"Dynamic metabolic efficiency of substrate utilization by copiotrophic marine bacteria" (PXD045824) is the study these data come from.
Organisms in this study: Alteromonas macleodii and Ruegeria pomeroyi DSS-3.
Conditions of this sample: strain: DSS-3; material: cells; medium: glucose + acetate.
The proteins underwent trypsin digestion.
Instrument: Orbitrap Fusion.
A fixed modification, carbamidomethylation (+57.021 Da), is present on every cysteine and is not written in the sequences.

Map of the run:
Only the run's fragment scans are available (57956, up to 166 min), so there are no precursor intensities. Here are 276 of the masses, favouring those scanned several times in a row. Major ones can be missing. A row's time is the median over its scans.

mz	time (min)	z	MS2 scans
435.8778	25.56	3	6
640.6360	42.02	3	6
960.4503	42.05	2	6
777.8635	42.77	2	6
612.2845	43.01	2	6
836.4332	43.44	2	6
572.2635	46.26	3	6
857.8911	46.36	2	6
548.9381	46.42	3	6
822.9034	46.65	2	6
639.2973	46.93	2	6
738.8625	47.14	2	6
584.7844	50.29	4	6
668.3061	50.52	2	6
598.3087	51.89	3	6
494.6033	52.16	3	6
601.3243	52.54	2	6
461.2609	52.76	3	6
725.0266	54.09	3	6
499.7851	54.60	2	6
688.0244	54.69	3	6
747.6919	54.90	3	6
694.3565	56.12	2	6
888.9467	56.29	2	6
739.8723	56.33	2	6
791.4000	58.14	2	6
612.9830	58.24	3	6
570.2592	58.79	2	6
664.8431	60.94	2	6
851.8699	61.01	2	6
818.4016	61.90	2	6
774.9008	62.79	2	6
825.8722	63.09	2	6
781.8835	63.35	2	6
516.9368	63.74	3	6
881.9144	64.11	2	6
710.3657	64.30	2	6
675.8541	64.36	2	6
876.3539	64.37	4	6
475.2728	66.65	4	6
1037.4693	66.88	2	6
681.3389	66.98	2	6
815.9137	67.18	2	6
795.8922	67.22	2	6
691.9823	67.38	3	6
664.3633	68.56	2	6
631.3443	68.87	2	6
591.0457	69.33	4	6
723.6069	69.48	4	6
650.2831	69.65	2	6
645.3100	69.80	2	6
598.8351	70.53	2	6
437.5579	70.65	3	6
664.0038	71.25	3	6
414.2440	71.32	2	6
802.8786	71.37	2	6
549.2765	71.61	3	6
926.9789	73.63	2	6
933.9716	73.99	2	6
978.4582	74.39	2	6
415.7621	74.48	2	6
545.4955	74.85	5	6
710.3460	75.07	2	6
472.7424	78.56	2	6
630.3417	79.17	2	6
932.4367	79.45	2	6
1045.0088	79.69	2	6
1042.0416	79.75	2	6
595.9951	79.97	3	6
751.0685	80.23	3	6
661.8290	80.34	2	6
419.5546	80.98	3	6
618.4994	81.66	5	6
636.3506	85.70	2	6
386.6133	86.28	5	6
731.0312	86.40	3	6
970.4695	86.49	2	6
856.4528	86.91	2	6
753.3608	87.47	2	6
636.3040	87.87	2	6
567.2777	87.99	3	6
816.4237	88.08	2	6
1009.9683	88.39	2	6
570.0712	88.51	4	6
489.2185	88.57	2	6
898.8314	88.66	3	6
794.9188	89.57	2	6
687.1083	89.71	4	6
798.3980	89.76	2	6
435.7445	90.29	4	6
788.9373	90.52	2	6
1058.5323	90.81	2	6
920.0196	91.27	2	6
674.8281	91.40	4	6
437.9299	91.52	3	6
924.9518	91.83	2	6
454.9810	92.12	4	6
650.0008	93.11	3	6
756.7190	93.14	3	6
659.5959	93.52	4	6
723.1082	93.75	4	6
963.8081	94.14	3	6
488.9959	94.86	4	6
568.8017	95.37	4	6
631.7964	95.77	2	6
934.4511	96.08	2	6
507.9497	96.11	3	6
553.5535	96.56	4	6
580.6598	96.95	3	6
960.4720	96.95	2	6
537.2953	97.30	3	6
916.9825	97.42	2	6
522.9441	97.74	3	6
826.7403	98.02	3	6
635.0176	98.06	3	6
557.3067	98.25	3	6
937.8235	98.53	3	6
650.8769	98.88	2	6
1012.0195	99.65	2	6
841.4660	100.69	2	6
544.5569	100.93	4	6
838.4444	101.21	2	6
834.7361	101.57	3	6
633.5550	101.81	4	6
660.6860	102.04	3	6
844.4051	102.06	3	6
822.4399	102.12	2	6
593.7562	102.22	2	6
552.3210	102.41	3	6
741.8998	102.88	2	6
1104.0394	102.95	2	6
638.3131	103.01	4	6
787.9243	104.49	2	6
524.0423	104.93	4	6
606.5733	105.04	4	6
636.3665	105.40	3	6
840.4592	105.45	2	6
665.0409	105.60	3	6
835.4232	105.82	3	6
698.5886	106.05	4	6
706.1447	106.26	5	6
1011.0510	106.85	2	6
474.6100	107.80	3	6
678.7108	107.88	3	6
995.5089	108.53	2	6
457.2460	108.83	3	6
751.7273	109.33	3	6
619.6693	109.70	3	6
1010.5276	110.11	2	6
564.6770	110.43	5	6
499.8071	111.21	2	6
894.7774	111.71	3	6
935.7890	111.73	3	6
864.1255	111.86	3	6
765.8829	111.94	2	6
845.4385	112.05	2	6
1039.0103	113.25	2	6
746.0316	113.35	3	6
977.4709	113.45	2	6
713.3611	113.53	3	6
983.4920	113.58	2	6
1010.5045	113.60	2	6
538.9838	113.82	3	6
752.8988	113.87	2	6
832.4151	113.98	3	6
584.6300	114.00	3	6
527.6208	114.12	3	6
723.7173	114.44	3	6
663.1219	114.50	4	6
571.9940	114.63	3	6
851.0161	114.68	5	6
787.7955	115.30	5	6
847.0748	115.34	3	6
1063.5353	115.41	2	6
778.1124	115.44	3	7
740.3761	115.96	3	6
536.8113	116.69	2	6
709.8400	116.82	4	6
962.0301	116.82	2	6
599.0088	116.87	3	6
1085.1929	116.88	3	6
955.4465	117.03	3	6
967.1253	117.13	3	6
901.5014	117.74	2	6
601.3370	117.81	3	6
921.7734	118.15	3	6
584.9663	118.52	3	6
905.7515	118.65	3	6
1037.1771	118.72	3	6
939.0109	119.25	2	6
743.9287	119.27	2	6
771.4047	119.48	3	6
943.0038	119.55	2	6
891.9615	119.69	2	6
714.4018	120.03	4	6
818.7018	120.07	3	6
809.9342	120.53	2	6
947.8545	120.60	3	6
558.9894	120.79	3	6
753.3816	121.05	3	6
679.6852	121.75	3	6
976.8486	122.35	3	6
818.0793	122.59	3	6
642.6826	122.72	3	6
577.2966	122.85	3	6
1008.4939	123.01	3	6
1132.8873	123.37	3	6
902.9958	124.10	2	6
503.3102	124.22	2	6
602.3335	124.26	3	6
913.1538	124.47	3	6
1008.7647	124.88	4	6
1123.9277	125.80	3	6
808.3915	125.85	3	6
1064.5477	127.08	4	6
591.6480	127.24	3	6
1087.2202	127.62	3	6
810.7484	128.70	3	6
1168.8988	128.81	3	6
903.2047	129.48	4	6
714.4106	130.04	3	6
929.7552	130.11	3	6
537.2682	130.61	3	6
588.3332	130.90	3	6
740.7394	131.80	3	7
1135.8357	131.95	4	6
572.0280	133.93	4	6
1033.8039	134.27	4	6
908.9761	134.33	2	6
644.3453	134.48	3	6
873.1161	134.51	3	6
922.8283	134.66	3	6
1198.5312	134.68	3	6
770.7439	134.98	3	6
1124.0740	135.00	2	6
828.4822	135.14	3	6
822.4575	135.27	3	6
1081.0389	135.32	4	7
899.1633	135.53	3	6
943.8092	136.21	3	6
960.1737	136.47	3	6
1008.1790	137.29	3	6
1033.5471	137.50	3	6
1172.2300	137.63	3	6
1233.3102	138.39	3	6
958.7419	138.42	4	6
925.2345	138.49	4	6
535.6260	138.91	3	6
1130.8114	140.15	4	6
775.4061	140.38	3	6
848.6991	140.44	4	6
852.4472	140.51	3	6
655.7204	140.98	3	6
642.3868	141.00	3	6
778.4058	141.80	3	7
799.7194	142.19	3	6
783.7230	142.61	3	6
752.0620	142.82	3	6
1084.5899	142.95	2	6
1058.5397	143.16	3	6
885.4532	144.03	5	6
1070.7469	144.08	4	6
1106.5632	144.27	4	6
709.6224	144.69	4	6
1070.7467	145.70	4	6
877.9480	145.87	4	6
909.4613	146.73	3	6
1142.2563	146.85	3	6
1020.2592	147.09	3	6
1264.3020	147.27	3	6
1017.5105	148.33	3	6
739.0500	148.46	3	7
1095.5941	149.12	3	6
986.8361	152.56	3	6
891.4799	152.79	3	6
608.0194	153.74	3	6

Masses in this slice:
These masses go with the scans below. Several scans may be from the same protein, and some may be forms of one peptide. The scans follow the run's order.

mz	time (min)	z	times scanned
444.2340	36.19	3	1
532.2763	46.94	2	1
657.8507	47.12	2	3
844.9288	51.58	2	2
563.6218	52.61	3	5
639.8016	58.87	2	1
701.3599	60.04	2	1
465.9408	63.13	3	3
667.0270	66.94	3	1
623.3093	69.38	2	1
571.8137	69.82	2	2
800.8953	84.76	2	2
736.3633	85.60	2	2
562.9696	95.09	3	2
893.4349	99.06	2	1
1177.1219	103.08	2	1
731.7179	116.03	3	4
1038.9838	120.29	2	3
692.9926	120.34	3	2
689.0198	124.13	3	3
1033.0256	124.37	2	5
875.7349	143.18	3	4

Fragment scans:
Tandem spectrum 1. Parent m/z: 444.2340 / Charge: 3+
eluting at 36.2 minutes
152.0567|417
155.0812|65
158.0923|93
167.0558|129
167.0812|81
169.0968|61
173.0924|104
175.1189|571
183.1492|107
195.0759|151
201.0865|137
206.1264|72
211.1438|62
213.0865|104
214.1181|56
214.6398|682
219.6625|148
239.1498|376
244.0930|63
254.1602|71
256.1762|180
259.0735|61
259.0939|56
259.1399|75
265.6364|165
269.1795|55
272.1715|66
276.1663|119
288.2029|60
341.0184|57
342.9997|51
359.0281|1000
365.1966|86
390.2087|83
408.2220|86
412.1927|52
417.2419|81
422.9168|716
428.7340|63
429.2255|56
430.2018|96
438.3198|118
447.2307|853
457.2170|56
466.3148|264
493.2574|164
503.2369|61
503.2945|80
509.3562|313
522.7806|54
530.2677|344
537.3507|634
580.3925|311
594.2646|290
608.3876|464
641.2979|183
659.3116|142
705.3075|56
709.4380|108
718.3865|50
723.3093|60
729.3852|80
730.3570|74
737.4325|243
Identified fragments: 175.1189 is y1 +R | 276.1663 is y2 +T | 390.2087 is y3 +N | 447.2307 is y4 +G | 594.2646 is y5 +M(+15.99) | 723.3093 is y6 +E | 256.1762 is b2 +VR | 466.3148 is b4 +PL | 537.3507 is b5 +A | 269.1795 is b5 2+ | 608.3876 is b6 +A | 737.4325 is b7 +E | 158.0923 is y1-NH3 | 259.1399 is y2-NH3 | 430.2018 is y4-NH3 | 530.2677 is y5-CH4SO | 659.3116 is y6-CH4SO | 239.1498 is b2-NH3 | 438.3198 is a4 | 509.3562 is a5 | 580.3925 is a6 | 709.4380 is a7
Call: VRPLAAEM(+15.99)GNTR
Confidence in the match: almost certain, 99%
Other possibilities: -

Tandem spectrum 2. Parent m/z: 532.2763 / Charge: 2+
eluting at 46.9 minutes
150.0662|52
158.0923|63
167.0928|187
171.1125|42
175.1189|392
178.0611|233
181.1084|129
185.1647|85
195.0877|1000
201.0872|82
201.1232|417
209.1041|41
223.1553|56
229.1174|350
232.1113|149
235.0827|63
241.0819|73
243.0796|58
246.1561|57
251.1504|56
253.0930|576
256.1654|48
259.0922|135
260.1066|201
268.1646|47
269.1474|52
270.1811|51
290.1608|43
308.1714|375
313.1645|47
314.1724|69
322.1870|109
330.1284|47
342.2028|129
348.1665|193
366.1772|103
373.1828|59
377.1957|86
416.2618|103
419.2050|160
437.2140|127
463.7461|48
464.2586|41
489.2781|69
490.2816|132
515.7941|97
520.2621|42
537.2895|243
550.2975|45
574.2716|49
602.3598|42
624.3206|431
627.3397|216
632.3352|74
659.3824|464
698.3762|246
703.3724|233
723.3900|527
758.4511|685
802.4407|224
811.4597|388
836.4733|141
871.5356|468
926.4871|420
Identified fragments: 175.1189 is y1 +R | 246.1561 is y2 +A | 377.1957 is y3 +M | 490.2816 is y4 +I | 627.3397 is y5 +H | 314.1724 is y5 2+ | 698.3762 is y6 +A | 811.4597 is y7 +L | 926.4871 is y8 +D | 463.7461 is y8 2+ | 253.0930 is b2 +HD | 366.1772 is b3 +L | 437.2140 is b4 +A | 574.2716 is b5 +H | 158.0923 is y1-NH3 | 235.0827 is b2-H2O | 348.1665 is b3-H2O | 419.2050 is b4-H2O | 322.1870 is int LAH
Call: HDLAHIMAR
Confidence in the match: almost certain, 99%
Other possibilities: -

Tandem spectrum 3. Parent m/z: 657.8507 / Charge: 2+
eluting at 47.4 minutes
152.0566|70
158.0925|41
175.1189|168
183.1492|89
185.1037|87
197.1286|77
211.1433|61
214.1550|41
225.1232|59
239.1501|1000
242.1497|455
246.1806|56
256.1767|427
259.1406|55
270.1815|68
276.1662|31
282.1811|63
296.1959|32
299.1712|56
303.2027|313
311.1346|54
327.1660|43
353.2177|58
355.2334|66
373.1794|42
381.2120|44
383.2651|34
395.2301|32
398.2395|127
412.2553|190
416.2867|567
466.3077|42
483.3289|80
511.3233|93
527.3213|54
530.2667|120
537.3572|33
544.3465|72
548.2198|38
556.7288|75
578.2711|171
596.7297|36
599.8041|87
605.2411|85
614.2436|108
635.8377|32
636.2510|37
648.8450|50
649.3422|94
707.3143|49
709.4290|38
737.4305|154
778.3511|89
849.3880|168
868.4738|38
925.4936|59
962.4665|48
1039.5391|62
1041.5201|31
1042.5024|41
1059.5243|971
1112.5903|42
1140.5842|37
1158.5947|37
Relative to scan 1, this peptide measures about 15.99 Da lighter. Recurring here: scan 1's b2, b7, y1 and y2. Shifted by that mass: that scan's y5 to 578.2711, y6 to 707.3143.
Identified fragments: 175.1189 is y1 +R | 276.1662 is y2 +T | 578.2711 is y5 +MGN | 707.3143 is y6 +E | 778.3511 is y7 +A | 849.3880 is y8 +A | 962.4665 is y9 +L | 1059.5243 is y10 +P | 530.2667 is y10 2+ | 256.1767 is b2 +VR | 737.4305 is b7 | 868.4738 is b8 +M | 925.4936 is b9 +G | 1039.5391 is b10 +N | 1140.5842 is b11 +T | 158.0925 is y1-NH3 | 259.1406 is y2-NH3 | 373.1794 is y3-NH3 | 1041.5201 is y10-H2O | 1042.5024 is y10-NH3 | 599.8041 is y11-NH3 2+ | 239.1501 is b2-NH3 | 1112.5903 is a11 | 648.8450 is precursor-H2O 2+ | 649.3422 is precursor-NH3 2+ | 183.1492 is int PL-CO | 211.1433 is int PL | 282.1811 is int PLA | 353.2177 is int PLAA
Call: VRPLAAEMGNTR
Confidence in the match: almost certain, 99%
Other possibilities: -

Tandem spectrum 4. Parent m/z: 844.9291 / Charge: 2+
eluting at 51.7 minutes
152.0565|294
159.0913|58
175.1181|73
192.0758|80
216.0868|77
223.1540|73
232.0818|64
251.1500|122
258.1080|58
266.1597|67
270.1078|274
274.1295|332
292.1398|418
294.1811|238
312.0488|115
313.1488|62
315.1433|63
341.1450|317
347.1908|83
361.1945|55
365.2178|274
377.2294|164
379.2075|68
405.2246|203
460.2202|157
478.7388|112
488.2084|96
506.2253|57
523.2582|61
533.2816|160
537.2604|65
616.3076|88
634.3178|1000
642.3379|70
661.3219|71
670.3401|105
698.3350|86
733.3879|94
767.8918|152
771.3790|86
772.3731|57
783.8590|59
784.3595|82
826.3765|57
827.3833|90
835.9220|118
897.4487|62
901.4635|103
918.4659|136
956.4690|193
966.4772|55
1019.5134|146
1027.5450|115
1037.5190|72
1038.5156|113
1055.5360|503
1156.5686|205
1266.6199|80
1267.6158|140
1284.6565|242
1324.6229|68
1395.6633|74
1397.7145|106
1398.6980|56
Identified fragments: 294.1811 is y2 +FK | 365.2178 is y3 +A | 537.2604 is y5 +GD | 634.3178 is y6 +P | 733.3879 is y7 +V | 918.4659 is y9 +GQ | 1019.5134 is y10 +T | 1156.5686 is y11 +H | 1397.7145 is y13 +LQ | 767.8918 is y14 2+ +H | 292.1398 is b3 +GPH | 405.2246 is b4 +L | 533.2816 is b5 +Q | 670.3401 is b6 +H | 771.3790 is b7 +T | 956.4690 is b9 +GQ | 478.7388 is b9 2+ | 1055.5360 is b10 +V | 1324.6229 is b13 +PGD | 1395.6633 is b14 +A | 698.3350 is b14 2+ | 616.3076 is y6-H2O | 1266.6199 is y12-H2O | 1267.6158 is y12-NH3 | 274.1295 is b3-H2O | 1037.5190 is b10-H2O | 1038.5156 is b10-NH3 | 377.2294 is a4 | 1027.5450 is a10 | 835.9220 is precursor-H2O 2+ | 223.1540 is int HL-CO | 251.1500 is int HL | 270.1078 is int PGD | 341.1450 is int PGDA | 379.2075 is int HLQ
Call: GPHLQHTGQVPGDAFK
Confidence in the match: almost certain, 99%
Other possibilities: -

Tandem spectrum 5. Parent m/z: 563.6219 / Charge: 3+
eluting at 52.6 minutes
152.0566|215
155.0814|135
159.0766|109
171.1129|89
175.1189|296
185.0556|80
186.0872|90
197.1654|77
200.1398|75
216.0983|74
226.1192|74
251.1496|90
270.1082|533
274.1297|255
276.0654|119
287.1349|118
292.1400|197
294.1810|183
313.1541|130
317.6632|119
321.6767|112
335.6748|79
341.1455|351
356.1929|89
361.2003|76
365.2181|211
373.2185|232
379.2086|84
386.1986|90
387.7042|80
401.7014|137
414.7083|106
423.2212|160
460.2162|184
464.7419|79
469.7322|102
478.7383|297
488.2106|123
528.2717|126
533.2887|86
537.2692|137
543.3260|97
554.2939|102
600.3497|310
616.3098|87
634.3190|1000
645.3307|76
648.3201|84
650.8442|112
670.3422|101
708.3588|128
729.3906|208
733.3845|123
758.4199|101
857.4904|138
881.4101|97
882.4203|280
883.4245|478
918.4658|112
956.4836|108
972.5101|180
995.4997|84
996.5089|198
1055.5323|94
Same neutral mass as scan 4, at another charge. Recurring here: scan 4's b9 2+, b10, y2, y3, y5, y6, y7 and y9.
Identified fragments: 294.1810 is y2 +FK | 365.2181 is y3 +A | 537.2692 is y5 +GD | 634.3190 is y6 +P | 317.6632 is y6 2+ | 733.3845 is y7 +V | 918.4658 is y9 +GQ | 155.0814 is b2 +GP | 292.1400 is b3 +H | 670.3422 is b6 +LQH | 335.6748 is b6 2+ | 386.1986 is b7 2+ +T | 414.7083 is b8 2+ +G | 478.7383 is b9 2+ +Q | 1055.5323 is b10 +V | 528.2717 is b10 2+ | 616.3098 is y6-H2O | 274.1297 is b3-H2O | 469.7322 is b9-H2O 2+ | 270.1082 is int PGD | 287.1349 is int TGQ | 341.1455 is int PGDA | 379.2086 is int HLQ | 488.2106 is int PGDAF
Call: GPHLQHTGQVPGDAFK
Confidence in the match: almost certain, 99%
Other possibilities: -

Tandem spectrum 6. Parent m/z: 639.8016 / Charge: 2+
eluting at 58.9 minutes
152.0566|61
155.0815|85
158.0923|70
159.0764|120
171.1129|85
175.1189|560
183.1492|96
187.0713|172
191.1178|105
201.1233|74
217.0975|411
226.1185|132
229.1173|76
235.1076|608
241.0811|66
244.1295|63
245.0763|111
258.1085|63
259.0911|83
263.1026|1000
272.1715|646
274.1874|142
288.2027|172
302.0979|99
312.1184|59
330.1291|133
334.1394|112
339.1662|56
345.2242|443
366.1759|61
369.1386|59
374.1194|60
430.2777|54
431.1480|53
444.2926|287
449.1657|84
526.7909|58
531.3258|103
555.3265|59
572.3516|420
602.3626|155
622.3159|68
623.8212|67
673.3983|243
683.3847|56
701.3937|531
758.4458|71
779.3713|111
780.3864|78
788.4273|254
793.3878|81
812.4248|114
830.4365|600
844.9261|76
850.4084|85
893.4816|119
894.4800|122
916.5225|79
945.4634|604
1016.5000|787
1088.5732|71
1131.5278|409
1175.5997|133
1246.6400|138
Identified fragments: 175.1189 is y1 +R | 274.1874 is y2 +V | 345.2242 is y3 +A | 444.2926 is y4 +V | 572.3516 is y5 +Q | 701.3937 is y6 +E | 830.4365 is y7 +E | 945.4634 is y8 +D | 1016.5000 is y9 +A | 1131.5278 is y10 +D | 263.1026 is b2 +FD | 334.1394 is b3 +A | 449.1657 is b4 +D | 158.0923 is y1-NH3 | 555.3265 is y5-NH3 | 683.3847 is y6-H2O | 812.4248 is y7-H2O | 235.1076 is a2 | 159.0764 is int DA-CO | 171.1129 is int VA | 187.0713 is int DA | 241.0811 is int EE-H2O | 245.0763 is int DE | 258.1085 is int EQ | 259.0911 is int EE | 302.0979 is int DAD | 374.1194 is int DEE
Call: FDADEEQVAVR
Confidence in the match: almost certain, 99%
Other possibilities: -

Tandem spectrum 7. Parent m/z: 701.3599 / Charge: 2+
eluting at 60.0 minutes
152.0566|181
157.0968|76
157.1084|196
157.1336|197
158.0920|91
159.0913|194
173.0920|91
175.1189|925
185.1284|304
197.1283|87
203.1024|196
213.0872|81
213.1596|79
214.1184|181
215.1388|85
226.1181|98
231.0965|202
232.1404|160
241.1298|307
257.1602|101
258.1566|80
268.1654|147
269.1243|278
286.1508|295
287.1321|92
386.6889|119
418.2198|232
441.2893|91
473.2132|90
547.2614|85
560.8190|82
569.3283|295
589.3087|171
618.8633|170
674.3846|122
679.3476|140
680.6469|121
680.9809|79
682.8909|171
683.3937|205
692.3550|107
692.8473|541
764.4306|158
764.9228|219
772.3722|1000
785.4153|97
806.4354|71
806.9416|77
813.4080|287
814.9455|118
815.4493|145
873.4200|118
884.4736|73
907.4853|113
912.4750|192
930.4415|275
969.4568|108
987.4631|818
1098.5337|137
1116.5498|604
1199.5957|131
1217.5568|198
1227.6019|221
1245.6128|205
Identified fragments: 175.1189 is y1 +R | 589.3087 is y4 +VWE | 1245.6128 is y10 | 286.1508 is b2 +RE | 813.4080 is b7 | 912.4750 is b8 +V | 1227.6019 is b10 +WE | 157.1084 is y1-H2O | 158.0920 is y1-NH3 | 287.1321 is y2-NH3 | 473.2132 is y3-NH3 | 269.1243 is b2-NH3 | 258.1566 is a2 | 785.4153 is a7 | 692.3550 is precursor-H2O 2+ | 692.8473 is precursor-NH3 2+ | 159.0913 is imm W
Call: REPVTTEVWER
Confidence in the match: almost certain, 99%
Other possibilities: -
Another precursor seems to contribute: LATEGGTPQEWGR, 2+, precursor 701.34. Ions: 185.1284 is b2 | 232.1404 is y2 | 418.2198 is y3 | 547.2614 is y4 | 772.3722 is y6 | 873.4200 is y7 | 930.4415 is y8 | 987.4631 is y9 | 1217.5568 is y11

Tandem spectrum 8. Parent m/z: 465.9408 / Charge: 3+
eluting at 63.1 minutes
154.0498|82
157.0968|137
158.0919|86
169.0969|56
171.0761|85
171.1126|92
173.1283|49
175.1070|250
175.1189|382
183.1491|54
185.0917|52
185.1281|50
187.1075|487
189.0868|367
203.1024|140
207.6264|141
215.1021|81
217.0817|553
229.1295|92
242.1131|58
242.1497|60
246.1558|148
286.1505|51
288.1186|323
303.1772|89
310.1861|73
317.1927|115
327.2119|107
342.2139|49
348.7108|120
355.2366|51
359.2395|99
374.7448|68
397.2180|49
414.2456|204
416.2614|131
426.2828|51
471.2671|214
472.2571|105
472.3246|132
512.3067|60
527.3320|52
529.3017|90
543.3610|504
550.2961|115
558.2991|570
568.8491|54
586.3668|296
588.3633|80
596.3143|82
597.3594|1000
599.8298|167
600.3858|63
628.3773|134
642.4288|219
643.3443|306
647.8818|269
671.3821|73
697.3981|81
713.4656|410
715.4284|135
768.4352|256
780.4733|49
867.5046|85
Identified fragments: 175.1189 is y1 +R | 246.1558 is y2 +A | 317.1927 is y3 +A | 414.2456 is y4 +P | 207.6264 is y4 2+ | 471.2671 is y5 +G | 558.2991 is y6 +S | 671.3821 is y7 +L | 768.4352 is y8 +P | 867.5046 is y9 +V | 512.3067 is y10 2+ +R | 568.8491 is y11 2+ +I | 597.3594 is y12 2+ +G | 647.8818 is y13 2+ +T | 203.1024 is b2 +TT | 628.3773 is b6 | 158.0919 is y1-NH3 | 229.1295 is y2-NH3 | 397.2180 is y4-NH3 | 185.0917 is b2-H2O | 242.1131 is b3-H2O | 175.1070 is a2 | 600.3858 is a6 | 169.0969 is int PA | 171.1126 is int GI | 327.2119 is int GIR | 426.2828 is int GIRV
Call: TTGIRVPLSGPAAR
Confidence in the match: almost certain, 99%
Other possibilities: -

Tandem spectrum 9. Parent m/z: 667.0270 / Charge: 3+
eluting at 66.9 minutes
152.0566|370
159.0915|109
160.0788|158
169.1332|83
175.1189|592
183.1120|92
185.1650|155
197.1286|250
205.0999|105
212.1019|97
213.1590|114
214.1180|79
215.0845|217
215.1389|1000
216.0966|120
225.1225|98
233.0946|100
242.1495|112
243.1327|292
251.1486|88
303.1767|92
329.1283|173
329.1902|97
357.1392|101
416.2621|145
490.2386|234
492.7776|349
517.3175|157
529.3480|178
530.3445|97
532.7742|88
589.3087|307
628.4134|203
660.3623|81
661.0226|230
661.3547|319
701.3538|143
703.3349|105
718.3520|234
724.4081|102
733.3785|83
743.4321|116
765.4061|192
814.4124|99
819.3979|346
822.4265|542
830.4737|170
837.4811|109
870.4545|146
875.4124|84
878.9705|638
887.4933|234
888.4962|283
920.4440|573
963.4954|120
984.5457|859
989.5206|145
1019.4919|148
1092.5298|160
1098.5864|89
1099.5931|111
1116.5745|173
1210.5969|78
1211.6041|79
Identified fragments: 175.1189 is y1 +R | 490.2386 is y3 +WE | 589.3087 is y4 +V | 718.3520 is y5 +E | 819.3979 is y6 +T | 920.4440 is y7 +T | 1116.5745 is y9 +PV | 701.3538 is y11 2+ +RE | 765.4061 is y12 2+ +K | 822.4265 is y13 2+ +N | 878.9705 is y14 2+ +I | 243.1327 is b2 +EI | 870.4545 is y14-NH3 2+ | 225.1225 is b2-H2O | 215.1389 is a2 | 661.0226 is precursor-H2O 3+ | 661.3547 is precursor-NH3 3+ | 169.1332 is int PV-CO | 197.1286 is int PV | 159.0915 is imm W
Call: EIINKREPVTTEVWER
Confidence in the match: almost certain, 99%
Other possibilities: -
Another precursor seems to contribute: MTNPGSDVILQR, 2+, precursor 665.84. Ions: 233.0946 is b2 | 303.1767 is y2 | 416.2621 is y3 | 529.3480 is y4 | 628.4134 is y5 | 830.4737 is y7 | 887.4933 is y8 | 984.5457 is y9 | 1098.5864 is y10

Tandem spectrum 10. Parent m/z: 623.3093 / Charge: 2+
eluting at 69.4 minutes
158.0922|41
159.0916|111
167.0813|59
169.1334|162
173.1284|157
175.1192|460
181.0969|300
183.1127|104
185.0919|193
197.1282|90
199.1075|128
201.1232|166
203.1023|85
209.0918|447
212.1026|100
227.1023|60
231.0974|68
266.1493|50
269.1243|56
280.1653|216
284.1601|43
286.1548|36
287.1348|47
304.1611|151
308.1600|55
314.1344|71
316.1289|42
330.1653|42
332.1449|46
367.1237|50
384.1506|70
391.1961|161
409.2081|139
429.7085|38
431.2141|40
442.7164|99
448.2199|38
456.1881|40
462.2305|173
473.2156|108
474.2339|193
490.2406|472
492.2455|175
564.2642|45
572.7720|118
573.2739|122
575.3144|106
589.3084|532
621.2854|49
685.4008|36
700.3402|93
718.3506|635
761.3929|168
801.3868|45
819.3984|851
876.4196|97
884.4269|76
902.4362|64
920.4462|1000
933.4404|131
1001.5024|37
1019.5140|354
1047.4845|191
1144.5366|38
Relative to scan 9, this peptide measures about 753.46 Da lighter. Recurring here: that scan's y1, y3, y4, y5, y6 and y7.
Identified fragments: 175.1192 is y1 +R | 304.1611 is y2 +E | 490.2406 is y3 +W | 589.3084 is y4 +V | 718.3506 is y5 +E | 819.3984 is y6 +T | 920.4462 is y7 +T | 1019.5140 is y8 +V | 227.1023 is b2 +EP | 158.0922 is y1-NH3 | 287.1348 is y2-NH3 | 473.2156 is y3-NH3 | 700.3402 is y5-H2O | 801.3868 is y6-H2O | 902.4362 is y7-H2O | 1001.5024 is y8-H2O | 209.0918 is b2-H2O | 308.1600 is b3-H2O | 409.2081 is b4-H2O | 199.1075 is a2 | 173.1284 is int VT-CO | 183.1127 is int VT-H2O | 185.0919 is int TT-H2O | 201.1232 is int VT | 203.1023 is int TT | 231.0974 is int TE | 286.1548 is int VW | 314.1344 is int TTE-H2O | 316.1289 is int WE | 330.1653 is int TEV | 332.1449 is int TTE | 431.2141 is int VTTE | 159.0916 is imm W
Call: EPVTTEVWER
Confidence in the match: almost certain, 99%
Other possibilities: -
Another precursor seems to contribute: VPNGDWIATDR, 2+, precursor 622.31. Ions: 197.1282 is b2 | 391.1961 is y3 | 462.2305 is y4 | 575.3144 is y5 | 761.3929 is y6 | 876.4196 is y7 | 933.4404 is y8 | 1047.4845 is y9 | 1144.5366 is y10

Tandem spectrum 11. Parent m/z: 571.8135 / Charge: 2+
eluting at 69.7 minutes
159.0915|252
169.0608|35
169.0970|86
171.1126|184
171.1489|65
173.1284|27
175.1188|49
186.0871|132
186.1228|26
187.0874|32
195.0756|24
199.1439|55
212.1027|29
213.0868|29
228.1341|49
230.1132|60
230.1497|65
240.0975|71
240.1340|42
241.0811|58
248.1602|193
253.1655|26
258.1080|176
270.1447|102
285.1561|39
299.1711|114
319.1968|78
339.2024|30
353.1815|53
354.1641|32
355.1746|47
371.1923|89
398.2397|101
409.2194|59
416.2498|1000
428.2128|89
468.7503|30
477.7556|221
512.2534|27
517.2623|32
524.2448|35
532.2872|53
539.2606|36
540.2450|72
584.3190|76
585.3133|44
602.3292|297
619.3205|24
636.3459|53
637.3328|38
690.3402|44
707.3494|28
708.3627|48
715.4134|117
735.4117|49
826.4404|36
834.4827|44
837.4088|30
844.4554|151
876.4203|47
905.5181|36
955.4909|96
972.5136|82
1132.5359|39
Identified fragments: 248.1602 is y2 +TK | 319.1968 is y3 +A | 416.2498 is y4 +P | 602.3292 is y5 +W | 715.4134 is y6 +I | 844.4554 is y7 +E | 972.5136 is y8 +Q | 171.1126 is b2 +AV | 299.1711 is b3 +Q | 428.2128 is b4 +E | 230.1497 is y2-H2O | 398.2397 is y4-H2O | 584.3190 is y5-H2O | 826.4404 is y7-H2O | 955.4909 is y8-NH3 | 477.7556 is y8-H2O 2+ | 169.0970 is int PA | 228.1341 is int VQ | 230.1132 is int QE-CO | 240.0975 is int QE-H2O | 258.1080 is int QE | 270.1447 is int PAT | 353.1815 is int QEI-H2O | 355.1746 is int WPA | 371.1923 is int QEI | 159.0915 is imm W
Call: AVQEIWPATK
Confidence in the match: almost certain, 99%
Other possibilities: -

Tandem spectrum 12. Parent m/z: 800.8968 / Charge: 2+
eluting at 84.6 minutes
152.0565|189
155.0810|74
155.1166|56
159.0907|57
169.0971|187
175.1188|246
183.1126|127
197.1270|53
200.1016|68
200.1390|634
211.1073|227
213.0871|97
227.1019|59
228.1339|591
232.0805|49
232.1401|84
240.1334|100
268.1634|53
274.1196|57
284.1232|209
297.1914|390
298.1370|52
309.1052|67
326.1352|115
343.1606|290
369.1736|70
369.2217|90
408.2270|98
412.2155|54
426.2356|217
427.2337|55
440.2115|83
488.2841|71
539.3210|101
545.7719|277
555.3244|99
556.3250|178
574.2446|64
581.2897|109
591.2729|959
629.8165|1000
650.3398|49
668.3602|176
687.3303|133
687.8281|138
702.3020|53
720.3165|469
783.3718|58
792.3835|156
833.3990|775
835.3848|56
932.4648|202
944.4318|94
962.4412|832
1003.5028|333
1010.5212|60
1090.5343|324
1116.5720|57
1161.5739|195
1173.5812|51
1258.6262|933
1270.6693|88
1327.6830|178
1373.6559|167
Identified fragments: 175.1188 is y1 +R | 232.1401 is y2 +G | 591.2729 is y5 +PMM | 720.3165 is y6 +E | 833.3990 is y7 +I | 962.4412 is y8 +E | 1090.5343 is y9 +K | 545.7719 is y9 2+ | 1161.5739 is y10 +A | 581.2897 is y10 2+ | 1258.6262 is y11 +P | 629.8165 is y11 2+ | 1373.6559 is y12 +D | 687.3303 is y12 2+ | 228.1339 is b2 +NL | 343.1606 is b3 +D | 440.2115 is b4 +P | 1010.5212 is b9 | 574.2446 is y5-NH3 | 702.3020 is y6-H2O | 944.4318 is y8-H2O | 211.1073 is b2-NH3 | 326.1352 is b3-NH3 | 200.1390 is a2 | 412.2155 is a4 | 792.3835 is precursor-NH3 2+ | 169.0971 is int PA | 213.0871 is int DP | 227.1019 is int EP | 284.1232 is int DPA | 297.1914 is int PAK | 426.2356 is int PAKE | 539.3210 is int PAKEI | 668.3602 is int PAKEIE | 687.8281 is y12 2+ iso1
Call: NLDPAKEIEPMMGR
Confidence in the match: almost certain, 99%
Other possibilities: -

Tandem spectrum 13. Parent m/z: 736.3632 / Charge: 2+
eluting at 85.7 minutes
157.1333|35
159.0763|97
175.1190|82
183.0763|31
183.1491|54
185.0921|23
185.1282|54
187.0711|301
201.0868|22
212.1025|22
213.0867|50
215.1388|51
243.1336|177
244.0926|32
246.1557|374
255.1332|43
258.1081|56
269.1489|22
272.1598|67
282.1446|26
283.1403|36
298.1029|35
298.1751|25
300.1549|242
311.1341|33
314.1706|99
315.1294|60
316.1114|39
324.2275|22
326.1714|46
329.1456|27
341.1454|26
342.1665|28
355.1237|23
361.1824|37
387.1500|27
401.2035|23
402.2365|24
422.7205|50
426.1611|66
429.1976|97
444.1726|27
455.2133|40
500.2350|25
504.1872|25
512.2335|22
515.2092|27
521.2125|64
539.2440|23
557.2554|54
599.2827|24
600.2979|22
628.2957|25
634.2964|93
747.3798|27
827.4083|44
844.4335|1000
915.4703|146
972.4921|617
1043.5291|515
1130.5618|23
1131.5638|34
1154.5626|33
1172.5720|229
Identified fragments: 175.1190 is y1 +R | 246.1557 is y2 +A | 361.1824 is y3 +D | 521.2125 is y4 +C | 634.2964 is y5 +L | 747.3798 is y6 +I | 844.4335 is y7 +P | 422.7205 is y7 2+ | 915.4703 is y8 +A | 972.4921 is y9 +G | 1043.5291 is y10 +A | 1172.5720 is y11 +E | 187.0711 is b2 +DA | 300.1549 is b3 +L | 429.1976 is b4 +E | 500.2350 is b5 +A | 557.2554 is b6 +G | 628.2957 is b7 +A | 504.1872 is y4-NH3 | 827.4083 is y7-NH3 | 1154.5626 is y11-H2O | 282.1446 is b3-H2O | 539.2440 is b6-H2O | 159.0763 is a2 | 272.1598 is a3 | 401.2035 is a4 | 600.2979 is a7 | 157.1333 is int AL-CO | 183.0763 is int EA-H2O | 185.1282 is int AL | 201.0868 is int EA | 215.1388 is int LE-CO | 243.1336 is int LE | 258.1081 is int EAG | 314.1706 is int ALE | 324.2275 is int PIL | 329.1456 is int EAGA | 599.2827 is int PILCD
Call: DALEAGAPILCDAR
Confidence in the match: almost certain, 99%
Other possibilities: -

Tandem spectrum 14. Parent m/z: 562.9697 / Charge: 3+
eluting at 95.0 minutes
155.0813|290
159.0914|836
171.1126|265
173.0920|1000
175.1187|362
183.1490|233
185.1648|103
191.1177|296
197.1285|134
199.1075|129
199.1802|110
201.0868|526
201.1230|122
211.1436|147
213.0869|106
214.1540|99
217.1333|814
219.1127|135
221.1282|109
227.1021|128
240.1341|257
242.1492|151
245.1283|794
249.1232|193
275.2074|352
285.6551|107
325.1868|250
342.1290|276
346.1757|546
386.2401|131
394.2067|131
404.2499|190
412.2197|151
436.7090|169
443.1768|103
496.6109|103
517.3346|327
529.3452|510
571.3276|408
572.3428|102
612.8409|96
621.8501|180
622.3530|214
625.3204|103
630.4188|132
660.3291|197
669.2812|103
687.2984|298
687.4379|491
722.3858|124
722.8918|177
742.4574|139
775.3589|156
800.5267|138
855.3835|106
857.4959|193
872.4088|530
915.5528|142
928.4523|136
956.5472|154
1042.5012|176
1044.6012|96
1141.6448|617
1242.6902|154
Identified fragments: 275.2074 is y2 +KK | 404.2499 is y3 +E | 517.3346 is y4 +I | 630.4188 is y5 +L | 687.4379 is y6 +G | 800.5267 is y7 +L | 915.5528 is y8 +D | 1044.6012 is y9 +E | 1141.6448 is y10 +P | 571.3276 is y10 2+ | 1242.6902 is y11 +T | 621.8501 is y11 2+ | 201.0868 is b2 +AE | 386.2401 is y3-H2O | 612.8409 is y11-H2O 2+ | 173.0920 is a2 | 342.1290 is int PED | 346.1757 is int PFT | 443.1768 is int TPED | 625.3204 is int PEDLGL | 687.2984 is int PFTPED | 622.3530 is y11 2+ iso1
Call: AEPFTPEDLGLIEKK
Confidence in the match: almost certain, 99%
Other possibilities: -

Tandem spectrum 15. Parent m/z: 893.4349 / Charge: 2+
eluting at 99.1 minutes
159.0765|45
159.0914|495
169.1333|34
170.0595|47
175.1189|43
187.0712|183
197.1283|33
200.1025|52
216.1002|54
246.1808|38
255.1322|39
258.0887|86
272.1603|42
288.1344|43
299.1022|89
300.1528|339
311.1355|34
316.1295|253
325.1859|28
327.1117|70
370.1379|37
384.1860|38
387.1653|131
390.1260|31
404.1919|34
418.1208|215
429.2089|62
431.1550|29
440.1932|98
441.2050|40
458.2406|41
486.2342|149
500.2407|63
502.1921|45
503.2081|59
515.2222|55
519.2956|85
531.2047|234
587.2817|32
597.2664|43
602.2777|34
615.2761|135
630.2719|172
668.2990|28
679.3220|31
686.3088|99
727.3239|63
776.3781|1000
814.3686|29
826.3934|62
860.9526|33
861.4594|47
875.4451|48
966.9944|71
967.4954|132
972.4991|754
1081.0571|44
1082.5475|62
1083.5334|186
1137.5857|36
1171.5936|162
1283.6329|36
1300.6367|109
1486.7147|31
Identified fragments: 246.1808 is y2 +VK | 519.2956 is y4 +CI | 679.3220 is y5 +C | 776.3781 is y6 +P | 875.4451 is y7 +V | 972.4991 is y8 +P | 1171.5936 is y10 +AQ | 1300.6367 is y11 +E | 1486.7147 is y12 +W | 187.0712 is b2 +DA | 300.1528 is b3 +L | 486.2342 is b4 +W | 615.2761 is b5 +E | 686.3088 is b6 +A | 814.3686 is b7 +Q | 1083.5334 is y9-NH3 | 597.2664 is b5-H2O | 668.2990 is b6-H2O | 159.0765 is a2 | 272.1603 is a3 | 458.2406 is a4 | 587.2817 is a5 | 169.1333 is int PV-CO | 197.1283 is int PV | 200.1025 is int AQ | 258.0887 is int PC | 288.1344 is int WE-CO | 316.1295 is int WE | 325.1859 is int QPV | 387.1653 is int WEA | 418.1208 is int PCC | 429.2089 is int LWE | 515.2222 is int WEAQ | 531.2047 is int PCCI | 630.2719 is int PCCIV | 727.3239 is int PVPCCI | 159.0914 is imm W
Call: DALWEAQPVPCCIVK
Confidence in the match: almost certain, 99%
Other possibilities: -

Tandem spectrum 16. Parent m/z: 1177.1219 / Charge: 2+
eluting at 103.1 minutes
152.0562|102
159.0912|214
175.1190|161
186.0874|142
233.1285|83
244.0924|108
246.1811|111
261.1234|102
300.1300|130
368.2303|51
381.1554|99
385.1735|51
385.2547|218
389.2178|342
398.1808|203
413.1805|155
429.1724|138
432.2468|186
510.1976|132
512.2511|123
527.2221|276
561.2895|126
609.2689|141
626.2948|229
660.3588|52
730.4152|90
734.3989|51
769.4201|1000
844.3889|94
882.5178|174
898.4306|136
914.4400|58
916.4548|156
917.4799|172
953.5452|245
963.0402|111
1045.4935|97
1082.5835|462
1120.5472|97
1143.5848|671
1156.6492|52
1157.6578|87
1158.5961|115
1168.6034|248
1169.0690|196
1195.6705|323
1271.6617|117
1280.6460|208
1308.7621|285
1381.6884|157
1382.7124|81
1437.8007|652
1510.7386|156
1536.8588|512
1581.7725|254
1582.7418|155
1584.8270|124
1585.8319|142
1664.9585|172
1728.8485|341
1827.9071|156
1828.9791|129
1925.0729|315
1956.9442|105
Identified fragments: 175.1190 is y1 +R | 385.2547 is y3 +PI | 769.4201 is y7 | 953.5452 is y9 +AI | 1082.5835 is y10 +E | 1195.6705 is y11 +I | 1308.7621 is y12 +L | 1437.8007 is y13 +E | 1536.8588 is y14 +V | 1664.9585 is y15 +K | 1925.0729 is y17 +PY | 963.0402 is y17 2+ | 186.0874 is b2 +AN | 300.1300 is b3 +N | 429.1724 is b4 +E | 916.4548 is b8 | 1045.4935 is b9 +E | 1271.6617 is b11 +LI | 1584.8270 is b14 +EAI | 368.2303 is y3-NH3 | 1168.6034 is precursor-NH3 2+ | 233.1285 is int PY-CO | 244.0924 is int NE | 261.1234 is int PY | 385.1735 is int PGTE | 389.2178 is int PYK | 730.4152 is int PYKVEL | 1585.8319 is b14 iso1
Call: ANNEPYKVELIEAIPGTEPIR
Confidence in the match: almost certain, 99%
Other possibilities: -

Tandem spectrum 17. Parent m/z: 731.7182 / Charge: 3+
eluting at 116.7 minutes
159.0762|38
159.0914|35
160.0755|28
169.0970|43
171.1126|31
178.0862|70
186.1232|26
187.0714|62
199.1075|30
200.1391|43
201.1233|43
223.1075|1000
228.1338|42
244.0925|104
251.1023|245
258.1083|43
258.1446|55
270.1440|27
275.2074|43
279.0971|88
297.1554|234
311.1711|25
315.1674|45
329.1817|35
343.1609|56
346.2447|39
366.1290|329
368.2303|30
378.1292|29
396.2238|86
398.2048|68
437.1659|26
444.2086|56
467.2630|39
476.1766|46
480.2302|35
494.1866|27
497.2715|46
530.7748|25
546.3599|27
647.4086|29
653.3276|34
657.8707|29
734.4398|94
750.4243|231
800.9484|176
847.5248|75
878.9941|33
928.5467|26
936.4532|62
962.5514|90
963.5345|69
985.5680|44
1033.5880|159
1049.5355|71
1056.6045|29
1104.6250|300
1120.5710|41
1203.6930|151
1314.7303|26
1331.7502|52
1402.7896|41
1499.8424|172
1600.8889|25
Identified fragments: 275.2074 is y2 +KK | 346.2447 is y3 +A | 546.3599 is y5 +SL | 647.4086 is y6 +T | 734.4398 is y7 +S | 847.5248 is y8 +I | 962.5514 is y9 +D | 1033.5880 is y10 +A | 1104.6250 is y11 +A | 1203.6930 is y12 +V | 1331.7502 is y13 +Q | 1402.7896 is y14 +A | 1499.8424 is y15 +P | 750.4243 is y15 2+ | 1600.8889 is y16 +T | 800.9484 is y16 2+ | 878.9941 is y18 2+ +GV | 251.1023 is b2 +SY | 366.1290 is b3 +D | 437.1659 is b4 +A | 494.1866 is b5 +G | 1314.7303 is y13-NH3 | 657.8707 is y13-NH3 2+ | 476.1766 is b5-H2O | 223.1075 is a2 | 159.0762 is int DA-CO | 169.0970 is int PA | 171.1126 is int VA | 187.0714 is int DA | 199.1075 is int TP | 200.1391 is int AK | 201.1233 is int VT | 228.1338 is int QV | 244.0925 is int DAG | 258.1083 is int AAD | 258.1446 is int GVT | 270.1440 is int TPA | 279.0971 is int YD | 297.1554 is int PAQ | 329.1817 is int AGVT | 343.1609 is int DAGV | 396.2238 is int PAQV | 398.2048 is int TPAQ | 467.2630 is int PAQVA
Call: SYDAGVTPAQVAADISTSLAKK
Confidence in the match: almost certain, 99%
Other possibilities: -

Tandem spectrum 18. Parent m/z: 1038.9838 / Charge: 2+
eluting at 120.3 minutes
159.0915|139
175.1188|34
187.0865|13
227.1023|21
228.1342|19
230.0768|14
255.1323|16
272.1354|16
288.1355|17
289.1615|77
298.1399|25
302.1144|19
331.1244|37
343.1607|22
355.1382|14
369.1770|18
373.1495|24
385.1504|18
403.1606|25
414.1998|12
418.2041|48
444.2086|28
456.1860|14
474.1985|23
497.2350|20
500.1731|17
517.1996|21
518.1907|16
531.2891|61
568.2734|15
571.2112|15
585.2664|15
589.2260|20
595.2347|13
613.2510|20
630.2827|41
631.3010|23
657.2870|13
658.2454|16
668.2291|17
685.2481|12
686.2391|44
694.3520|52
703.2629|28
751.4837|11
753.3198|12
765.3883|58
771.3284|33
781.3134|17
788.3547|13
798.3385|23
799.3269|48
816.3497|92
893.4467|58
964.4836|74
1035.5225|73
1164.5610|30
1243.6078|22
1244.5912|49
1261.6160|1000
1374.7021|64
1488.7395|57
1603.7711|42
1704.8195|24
Identified fragments: 175.1188 is y1 +R | 289.1615 is y2 +N | 418.2041 is y3 +E | 531.2891 is y4 +L | 694.3520 is y5 +Y | 765.3883 is y6 +A | 893.4467 is y7 +Q | 964.4836 is y8 +A | 1035.5225 is y9 +A | 1164.5610 is y10 +E | 1261.6160 is y11 +P | 1374.7021 is y12 +L | 1488.7395 is y13 +N | 1603.7711 is y14 +D | 1704.8195 is y15 +T | 373.1495 is b3 +ADW | 474.1985 is b4 +T | 589.2260 is b5 +D | 703.2629 is b6 +N | 816.3497 is b7 +L | 272.1354 is y2-NH3 | 1243.6078 is y11-H2O | 1244.5912 is y11-NH3 | 355.1382 is b3-H2O | 456.1860 is b4-H2O | 571.2112 is b5-H2O | 686.2391 is b6-NH3 | 798.3385 is b7-H2O | 799.3269 is b7-NH3 | 788.3547 is a7 | 227.1023 is int PE | 228.1342 is int NL | 230.0768 is int DN | 288.1355 is int WT | 298.1399 is int PEA | 302.1144 is int DW | 331.1244 is int TDN | 343.1607 is int DNL | 369.1770 is int PEAA | 385.1504 is int DWT-H2O | 403.1606 is int DWT | 444.2086 is int TDNL | 497.2350 is int PEAAQ | 517.1996 is int WTDN | 518.1907 is int DWTD | 568.2734 is int PEAAQA | 159.0915 is imm W
Call: ADWTDNLPEAAQAYLENR
Confidence in the match: almost certain, 99%
Other possibilities: -

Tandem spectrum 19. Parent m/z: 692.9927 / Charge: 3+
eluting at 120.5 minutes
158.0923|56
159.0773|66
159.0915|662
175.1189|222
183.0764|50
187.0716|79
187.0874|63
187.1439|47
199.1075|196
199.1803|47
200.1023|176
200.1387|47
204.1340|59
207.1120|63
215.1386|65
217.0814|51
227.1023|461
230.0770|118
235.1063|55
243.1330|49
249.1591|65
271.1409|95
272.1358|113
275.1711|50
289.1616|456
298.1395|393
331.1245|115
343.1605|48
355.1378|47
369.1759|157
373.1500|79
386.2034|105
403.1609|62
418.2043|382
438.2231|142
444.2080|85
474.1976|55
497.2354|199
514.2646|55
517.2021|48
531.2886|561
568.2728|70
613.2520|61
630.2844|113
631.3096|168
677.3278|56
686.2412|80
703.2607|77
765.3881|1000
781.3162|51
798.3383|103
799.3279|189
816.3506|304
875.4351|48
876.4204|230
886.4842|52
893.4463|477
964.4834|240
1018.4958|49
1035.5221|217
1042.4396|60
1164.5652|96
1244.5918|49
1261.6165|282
Same neutral mass as scan 18, in a different charge state and at about the same time. Recurring here: scan 18's y3, y4, y6, y7, y8, y9, y10 and y11.
Identified fragments: 175.1189 is y1 +R | 289.1616 is y2 +N | 418.2043 is y3 +E | 531.2886 is y4 +L | 765.3881 is y6 +AY | 893.4463 is y7 +Q | 964.4834 is y8 +A | 1035.5221 is y9 +A | 1164.5652 is y10 +E | 1261.6165 is y11 +P | 631.3096 is y11 2+ | 187.0716 is b2 +AD | 373.1500 is b3 +W | 474.1976 is b4 +T | 703.2607 is b6 +DN | 816.3506 is b7 +L | 1042.4396 is b9 +PE | 158.0923 is y1-NH3 | 272.1358 is y2-NH3 | 514.2646 is y4-NH3 | 677.3278 is y5-NH3 | 875.4351 is y7-H2O | 876.4204 is y7-NH3 | 438.2231 is y7-H2O 2+ | 1018.4958 is y9-NH3 | 1244.5918 is y11-NH3 | 355.1378 is b3-H2O | 686.2412 is b6-NH3 | 798.3383 is b7-H2O | 799.3279 is b7-NH3 | 159.0773 is a2 | 199.1075 is int PE-CO | 200.1023 is int AQ | 207.1120 is int AY-CO | 215.1386 is int LE-CO | 217.0814 is int TD | 227.1023 is int PE | 230.0770 is int DN | 235.1063 is int AY | 243.1330 is int LE | 271.1409 is int AAQ | 298.1395 is int PEA | 331.1245 is int TDN | 343.1605 is int DNL | 369.1759 is int PEAA | 403.1609 is int DWT | 444.2080 is int TDNL | 497.2354 is int PEAAQ | 517.2021 is int WTDN | 568.2728 is int PEAAQA | 159.0915 is imm W
Call: ADWTDNLPEAAQAYLENR
Confidence in the match: almost certain, 99%
Other possibilities: -

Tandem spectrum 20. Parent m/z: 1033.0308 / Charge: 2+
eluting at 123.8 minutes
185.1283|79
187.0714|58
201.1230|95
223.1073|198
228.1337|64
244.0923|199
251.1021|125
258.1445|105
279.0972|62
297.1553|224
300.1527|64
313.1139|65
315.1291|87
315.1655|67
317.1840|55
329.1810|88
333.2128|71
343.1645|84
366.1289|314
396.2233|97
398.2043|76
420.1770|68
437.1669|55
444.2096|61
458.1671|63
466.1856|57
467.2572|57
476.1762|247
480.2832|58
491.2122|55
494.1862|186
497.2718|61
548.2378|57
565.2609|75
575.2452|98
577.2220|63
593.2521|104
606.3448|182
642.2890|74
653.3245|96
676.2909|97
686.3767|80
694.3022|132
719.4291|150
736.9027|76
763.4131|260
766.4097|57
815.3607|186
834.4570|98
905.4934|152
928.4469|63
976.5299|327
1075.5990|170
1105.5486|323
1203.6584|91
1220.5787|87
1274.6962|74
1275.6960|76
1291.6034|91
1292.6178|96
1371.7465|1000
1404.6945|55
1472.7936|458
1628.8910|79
Against scan 17, the neutral mass is about 128.09 Da lighter. The peaks in common include scan 17's b2, b3, b4 and b5. Moved by the same mass: scan 17's y7 to 606.3448 (y6 here), y8 to 719.4291 (y7 here), y9 to 834.4570 (y8 here), y10 to 905.4934 (y9 here), y11 to 976.5299 (y10 here).
Identified fragments: 606.3448 is y6 | 719.4291 is y7 +I | 834.4570 is y8 +D | 905.4934 is y9 +A | 976.5299 is y10 +A | 1075.5990 is y11 +V | 1203.6584 is y12 +Q | 1274.6962 is y13 +A | 1371.7465 is y14 +P | 686.3767 is y14 2+ | 1472.7936 is y15 +T | 736.9027 is y15 2+ | 1628.8910 is y17 +GV | 251.1021 is b2 +SY | 366.1289 is b3 +D | 437.1669 is b4 +A | 494.1862 is b5 +G | 593.2521 is b6 +V | 694.3022 is b7 +T | 201.1230 is y2-NH3 | 476.1762 is b5-H2O | 575.2452 is b6-H2O | 676.2909 is b7-H2O | 223.1073 is a2 | 565.2609 is a6 | 187.0714 is int DA | 228.1337 is int QV | 244.0923 is int DAG | 258.1445 is int GVT | 279.0972 is int YD | 297.1553 is int PAQ | 329.1810 is int AGVT | 396.2233 is int PAQV | 398.2043 is int TPAQ | 467.2572 is int PAQVA | 1275.6960 is y13 iso1
Call: SYDAGVTPAQVAADISTSLAK
Confidence in the match: almost certain, 99%
Other possibilities: -
Another precursor seems to contribute: IADQMTLADPNMPWFSVK, 2+, precursor 1032.50. Ions: 185.1283 is b2 | 300.1527 is b3 | 333.2128 is y3 | 480.2832 is y4 | 763.4131 is y6 | 1105.5486 is y9 | 1220.5787 is y10 | 1404.6945 is y12

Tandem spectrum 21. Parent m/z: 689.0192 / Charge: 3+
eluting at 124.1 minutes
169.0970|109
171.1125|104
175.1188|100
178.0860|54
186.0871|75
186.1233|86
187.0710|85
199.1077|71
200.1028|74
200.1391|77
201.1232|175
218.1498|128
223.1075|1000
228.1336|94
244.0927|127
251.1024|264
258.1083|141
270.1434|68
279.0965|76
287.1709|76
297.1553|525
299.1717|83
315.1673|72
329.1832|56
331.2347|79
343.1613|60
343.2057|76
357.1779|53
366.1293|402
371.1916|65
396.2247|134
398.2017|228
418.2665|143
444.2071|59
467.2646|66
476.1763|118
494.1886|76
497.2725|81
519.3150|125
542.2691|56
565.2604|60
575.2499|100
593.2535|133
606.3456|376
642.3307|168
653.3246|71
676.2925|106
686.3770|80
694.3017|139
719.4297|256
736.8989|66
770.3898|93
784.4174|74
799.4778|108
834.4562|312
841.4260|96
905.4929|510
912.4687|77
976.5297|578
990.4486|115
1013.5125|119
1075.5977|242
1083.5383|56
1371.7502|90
The same neutral mass as scan 20, in a different charge state and at about the same time. The peaks in common include that scan's y7, y8, y9, y10, y11, y14, y14 2+ and y15 2+.
Identified fragments: 218.1498 is y2 +AK | 331.2347 is y3 +L | 418.2665 is y4 +S | 519.3150 is y5 +T | 606.3456 is y6 +S | 719.4297 is y7 +I | 834.4562 is y8 +D | 905.4929 is y9 +A | 976.5297 is y10 +A | 1075.5977 is y11 +V | 1371.7502 is y14 +PAQ | 686.3770 is y14 2+ | 736.8989 is y15 2+ +T | 251.1024 is b2 +SY | 366.1293 is b3 +D | 494.1886 is b5 +AG | 593.2535 is b6 +V | 694.3017 is b7 +T | 990.4486 is b10 +PAQ | 200.1391 is y2-H2O | 201.1232 is y2-NH3 | 476.1763 is b5-H2O | 575.2499 is b6-H2O | 676.2925 is b7-H2O | 223.1075 is a2 | 565.2604 is a6 | 169.0970 is int PA | 171.1125 is int VA | 187.0710 is int DA | 199.1077 is int TP | 200.1028 is int AQ | 228.1336 is int QV | 244.0927 is int DAG | 258.1083 is int AAD | 270.1434 is int TPA | 279.0965 is int YD | 297.1553 is int PAQ | 299.1717 is int AQV | 329.1832 is int AGVT | 343.1613 is int DAGV | 357.1779 is int VAAD | 371.1916 is int AADI | 396.2247 is int PAQV | 398.2017 is int TPAQ | 467.2646 is int PAQVA
Call: SYDAGVTPAQVAADISTSLAK
Confidence in the match: almost certain, 99%
Other possibilities: -

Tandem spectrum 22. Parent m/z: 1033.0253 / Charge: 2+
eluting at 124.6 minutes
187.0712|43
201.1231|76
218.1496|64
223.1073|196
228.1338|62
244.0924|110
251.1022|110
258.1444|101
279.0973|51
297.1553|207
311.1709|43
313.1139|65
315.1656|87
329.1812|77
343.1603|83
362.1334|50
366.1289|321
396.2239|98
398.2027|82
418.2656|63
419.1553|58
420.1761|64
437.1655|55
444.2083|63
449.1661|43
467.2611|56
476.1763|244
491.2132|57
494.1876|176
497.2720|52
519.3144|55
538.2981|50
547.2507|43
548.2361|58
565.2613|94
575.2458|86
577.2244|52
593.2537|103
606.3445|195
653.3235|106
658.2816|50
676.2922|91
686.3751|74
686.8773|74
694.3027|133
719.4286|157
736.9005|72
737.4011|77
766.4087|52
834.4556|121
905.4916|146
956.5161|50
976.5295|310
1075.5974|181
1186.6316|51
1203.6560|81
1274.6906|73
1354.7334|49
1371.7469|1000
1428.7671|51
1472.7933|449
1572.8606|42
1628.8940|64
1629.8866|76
Same neutral mass as scan 21, at another charge and at about the same time. The peaks in common include scan 21's y7, y8, y9, y10, y11, y14, y14 2+ and y15 2+.
Identified fragments: 218.1496 is y2 +AK | 418.2656 is y4 +SL | 519.3144 is y5 +T | 606.3445 is y6 +S | 719.4286 is y7 +I | 834.4556 is y8 +D | 905.4916 is y9 +A | 976.5295 is y10 +A | 1075.5974 is y11 +V | 538.2981 is y11 2+ | 1203.6560 is y12 +Q | 1274.6906 is y13 +A | 1371.7469 is y14 +P | 686.3751 is y14 2+ | 1472.7933 is y15 +T | 736.9005 is y15 2+ | 1628.8940 is y17 +GV | 251.1022 is b2 +SY | 366.1289 is b3 +D | 437.1655 is b4 +A | 494.1876 is b5 +G | 593.2537 is b6 +V | 694.3027 is b7 +T | 201.1231 is y2-NH3 | 1186.6316 is y12-NH3 | 419.1553 is b4-H2O | 476.1763 is b5-H2O | 575.2458 is b6-H2O | 676.2922 is b7-H2O | 223.1073 is a2 | 565.2613 is a6 | 187.0712 is int DA | 228.1338 is int QV | 244.0924 is int DAG | 258.1444 is int GVT | 279.0973 is int YD | 297.1553 is int PAQ | 329.1812 is int AGVT | 343.1603 is int DAGV | 396.2239 is int PAQV | 398.2027 is int TPAQ | 467.2611 is int PAQVA | 686.8773 is y14 2+ iso1 | 737.4011 is y15 2+ iso1 | 1629.8866 is y17 iso1
Call: SYDAGVTPAQVAADISTSLAK
Confidence in the match: almost certain, 99%
Other possibilities: -

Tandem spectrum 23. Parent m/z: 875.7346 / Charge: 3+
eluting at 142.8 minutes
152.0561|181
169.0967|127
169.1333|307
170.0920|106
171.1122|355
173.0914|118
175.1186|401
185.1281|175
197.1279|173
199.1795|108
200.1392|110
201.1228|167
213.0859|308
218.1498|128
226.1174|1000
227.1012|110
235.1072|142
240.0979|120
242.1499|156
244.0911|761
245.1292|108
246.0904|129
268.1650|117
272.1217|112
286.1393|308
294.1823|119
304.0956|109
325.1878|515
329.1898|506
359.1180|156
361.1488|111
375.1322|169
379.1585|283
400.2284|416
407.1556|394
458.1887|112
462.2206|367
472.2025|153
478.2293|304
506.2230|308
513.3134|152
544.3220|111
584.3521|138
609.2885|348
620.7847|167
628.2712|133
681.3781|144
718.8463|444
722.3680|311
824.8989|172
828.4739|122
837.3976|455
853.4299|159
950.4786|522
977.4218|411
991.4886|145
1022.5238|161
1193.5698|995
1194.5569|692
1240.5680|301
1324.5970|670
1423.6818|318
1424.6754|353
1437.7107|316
Identified fragments: 218.1498 is y2 +AK | 462.2206 is y4 +DE | 609.2885 is y5 +F | 722.3680 is y6 +L | 837.3976 is y7 +D | 950.4786 is y8 +L | 1193.5698 is y11 +GDA | 1324.5970 is y12 +M | 1423.6818 is y13 +V | 824.8989 is y15 2+ +PQ | 244.0911 is b3 +GDA | 407.1556 is b4 +Y | 506.2230 is b5 +V | 977.4218 is b10 | 200.1392 is y2-H2O | 201.1228 is y2-NH3 | 379.1585 is a4 | 478.2293 is a5 | 286.1393 is int VGE | 304.0956 is int MGD | 325.1878 is int PQV | 359.1180 is int GEGD | 375.1322 is int MGDA | 628.2712 is int PQVMGD | 1424.6754 is y13 iso1
Call: GDAYVGEGDIPQVMGDALDLFDEAK
Confidence in the match: almost certain, 99%
Other possibilities: -

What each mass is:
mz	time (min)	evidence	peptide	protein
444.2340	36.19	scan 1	VRPLAAEM(+15.99)GNTR	cobH
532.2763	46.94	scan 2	HDLAHIMAR	thrS
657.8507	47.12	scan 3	VRPLAAEMGNTR	cobH
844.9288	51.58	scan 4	GPHLQHTGQVPGDAFK	thrS
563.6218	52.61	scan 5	GPHLQHTGQVPGDAFK	thrS
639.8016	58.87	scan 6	FDADEEQVAVR	cobH
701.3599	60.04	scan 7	REPVTTEVWER	thrS
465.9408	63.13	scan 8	TTGIRVPLSGPAAR	Glutamine synthetase family protein (Q5LTW2)
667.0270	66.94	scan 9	EIINKREPVTTEVWER	thrS
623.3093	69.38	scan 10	EPVTTEVWER	thrS
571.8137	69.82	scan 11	AVQEIWPATK	thrS
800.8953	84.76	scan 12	NLDPAKEIEPMMGR	Glutamine synthetase family protein (Q5LTW2)
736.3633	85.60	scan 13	DALEAGAPILCDAR	cobH
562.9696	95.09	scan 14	AEPFTPEDLGLIEKK	thrS
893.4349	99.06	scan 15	DALWEAQPVPCCIVK	cobH
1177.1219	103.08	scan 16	ANNEPYKVELIEAIPGTEPIR	thrS
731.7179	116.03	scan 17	SYDAGVTPAQVAADISTSLAKK	thrS
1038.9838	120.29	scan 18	ADWTDNLPEAAQAYLENR	Glutamine synthetase family protein (Q5LTW2)
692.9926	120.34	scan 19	ADWTDNLPEAAQAYLENR	Glutamine synthetase family protein (Q5LTW2)
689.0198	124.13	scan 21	SYDAGVTPAQVAADISTSLAK	thrS
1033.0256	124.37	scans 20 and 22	SYDAGVTPAQVAADISTSLAK	thrS
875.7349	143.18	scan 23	GDAYVGEGDIPQVMGDALDLFDEAK	Glutamine synthetase family protein (Q5LTW2)

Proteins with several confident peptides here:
- Scans 1, 3, 6, 13 and 15: 4 peptides of Precorrin-8X methylmutase (cobH, Q5LPI3). These scans cover residues 29-39, 65-78, 104-115 and 174-188 of its 209 residues.
- Scans 2, 4, 5, 7, 9, 10, 11, 14, 16, 17, 20, 21 and 22: 10 peptides of Threonine--tRNA ligase (thrS, Q5LTX8). These scans cover residues 15-36, 76-94, 112-126, 129-144, 153-173 and 186-201 of its 648 residues.
- Scans 8, 12, 18, 19 and 23: 4 peptides of Glutamine synthetase family protein (SPO1300, Q5LTW2). These scans cover residues 2-19, 150-163, 334-347 and 387-411 of its 452 residues.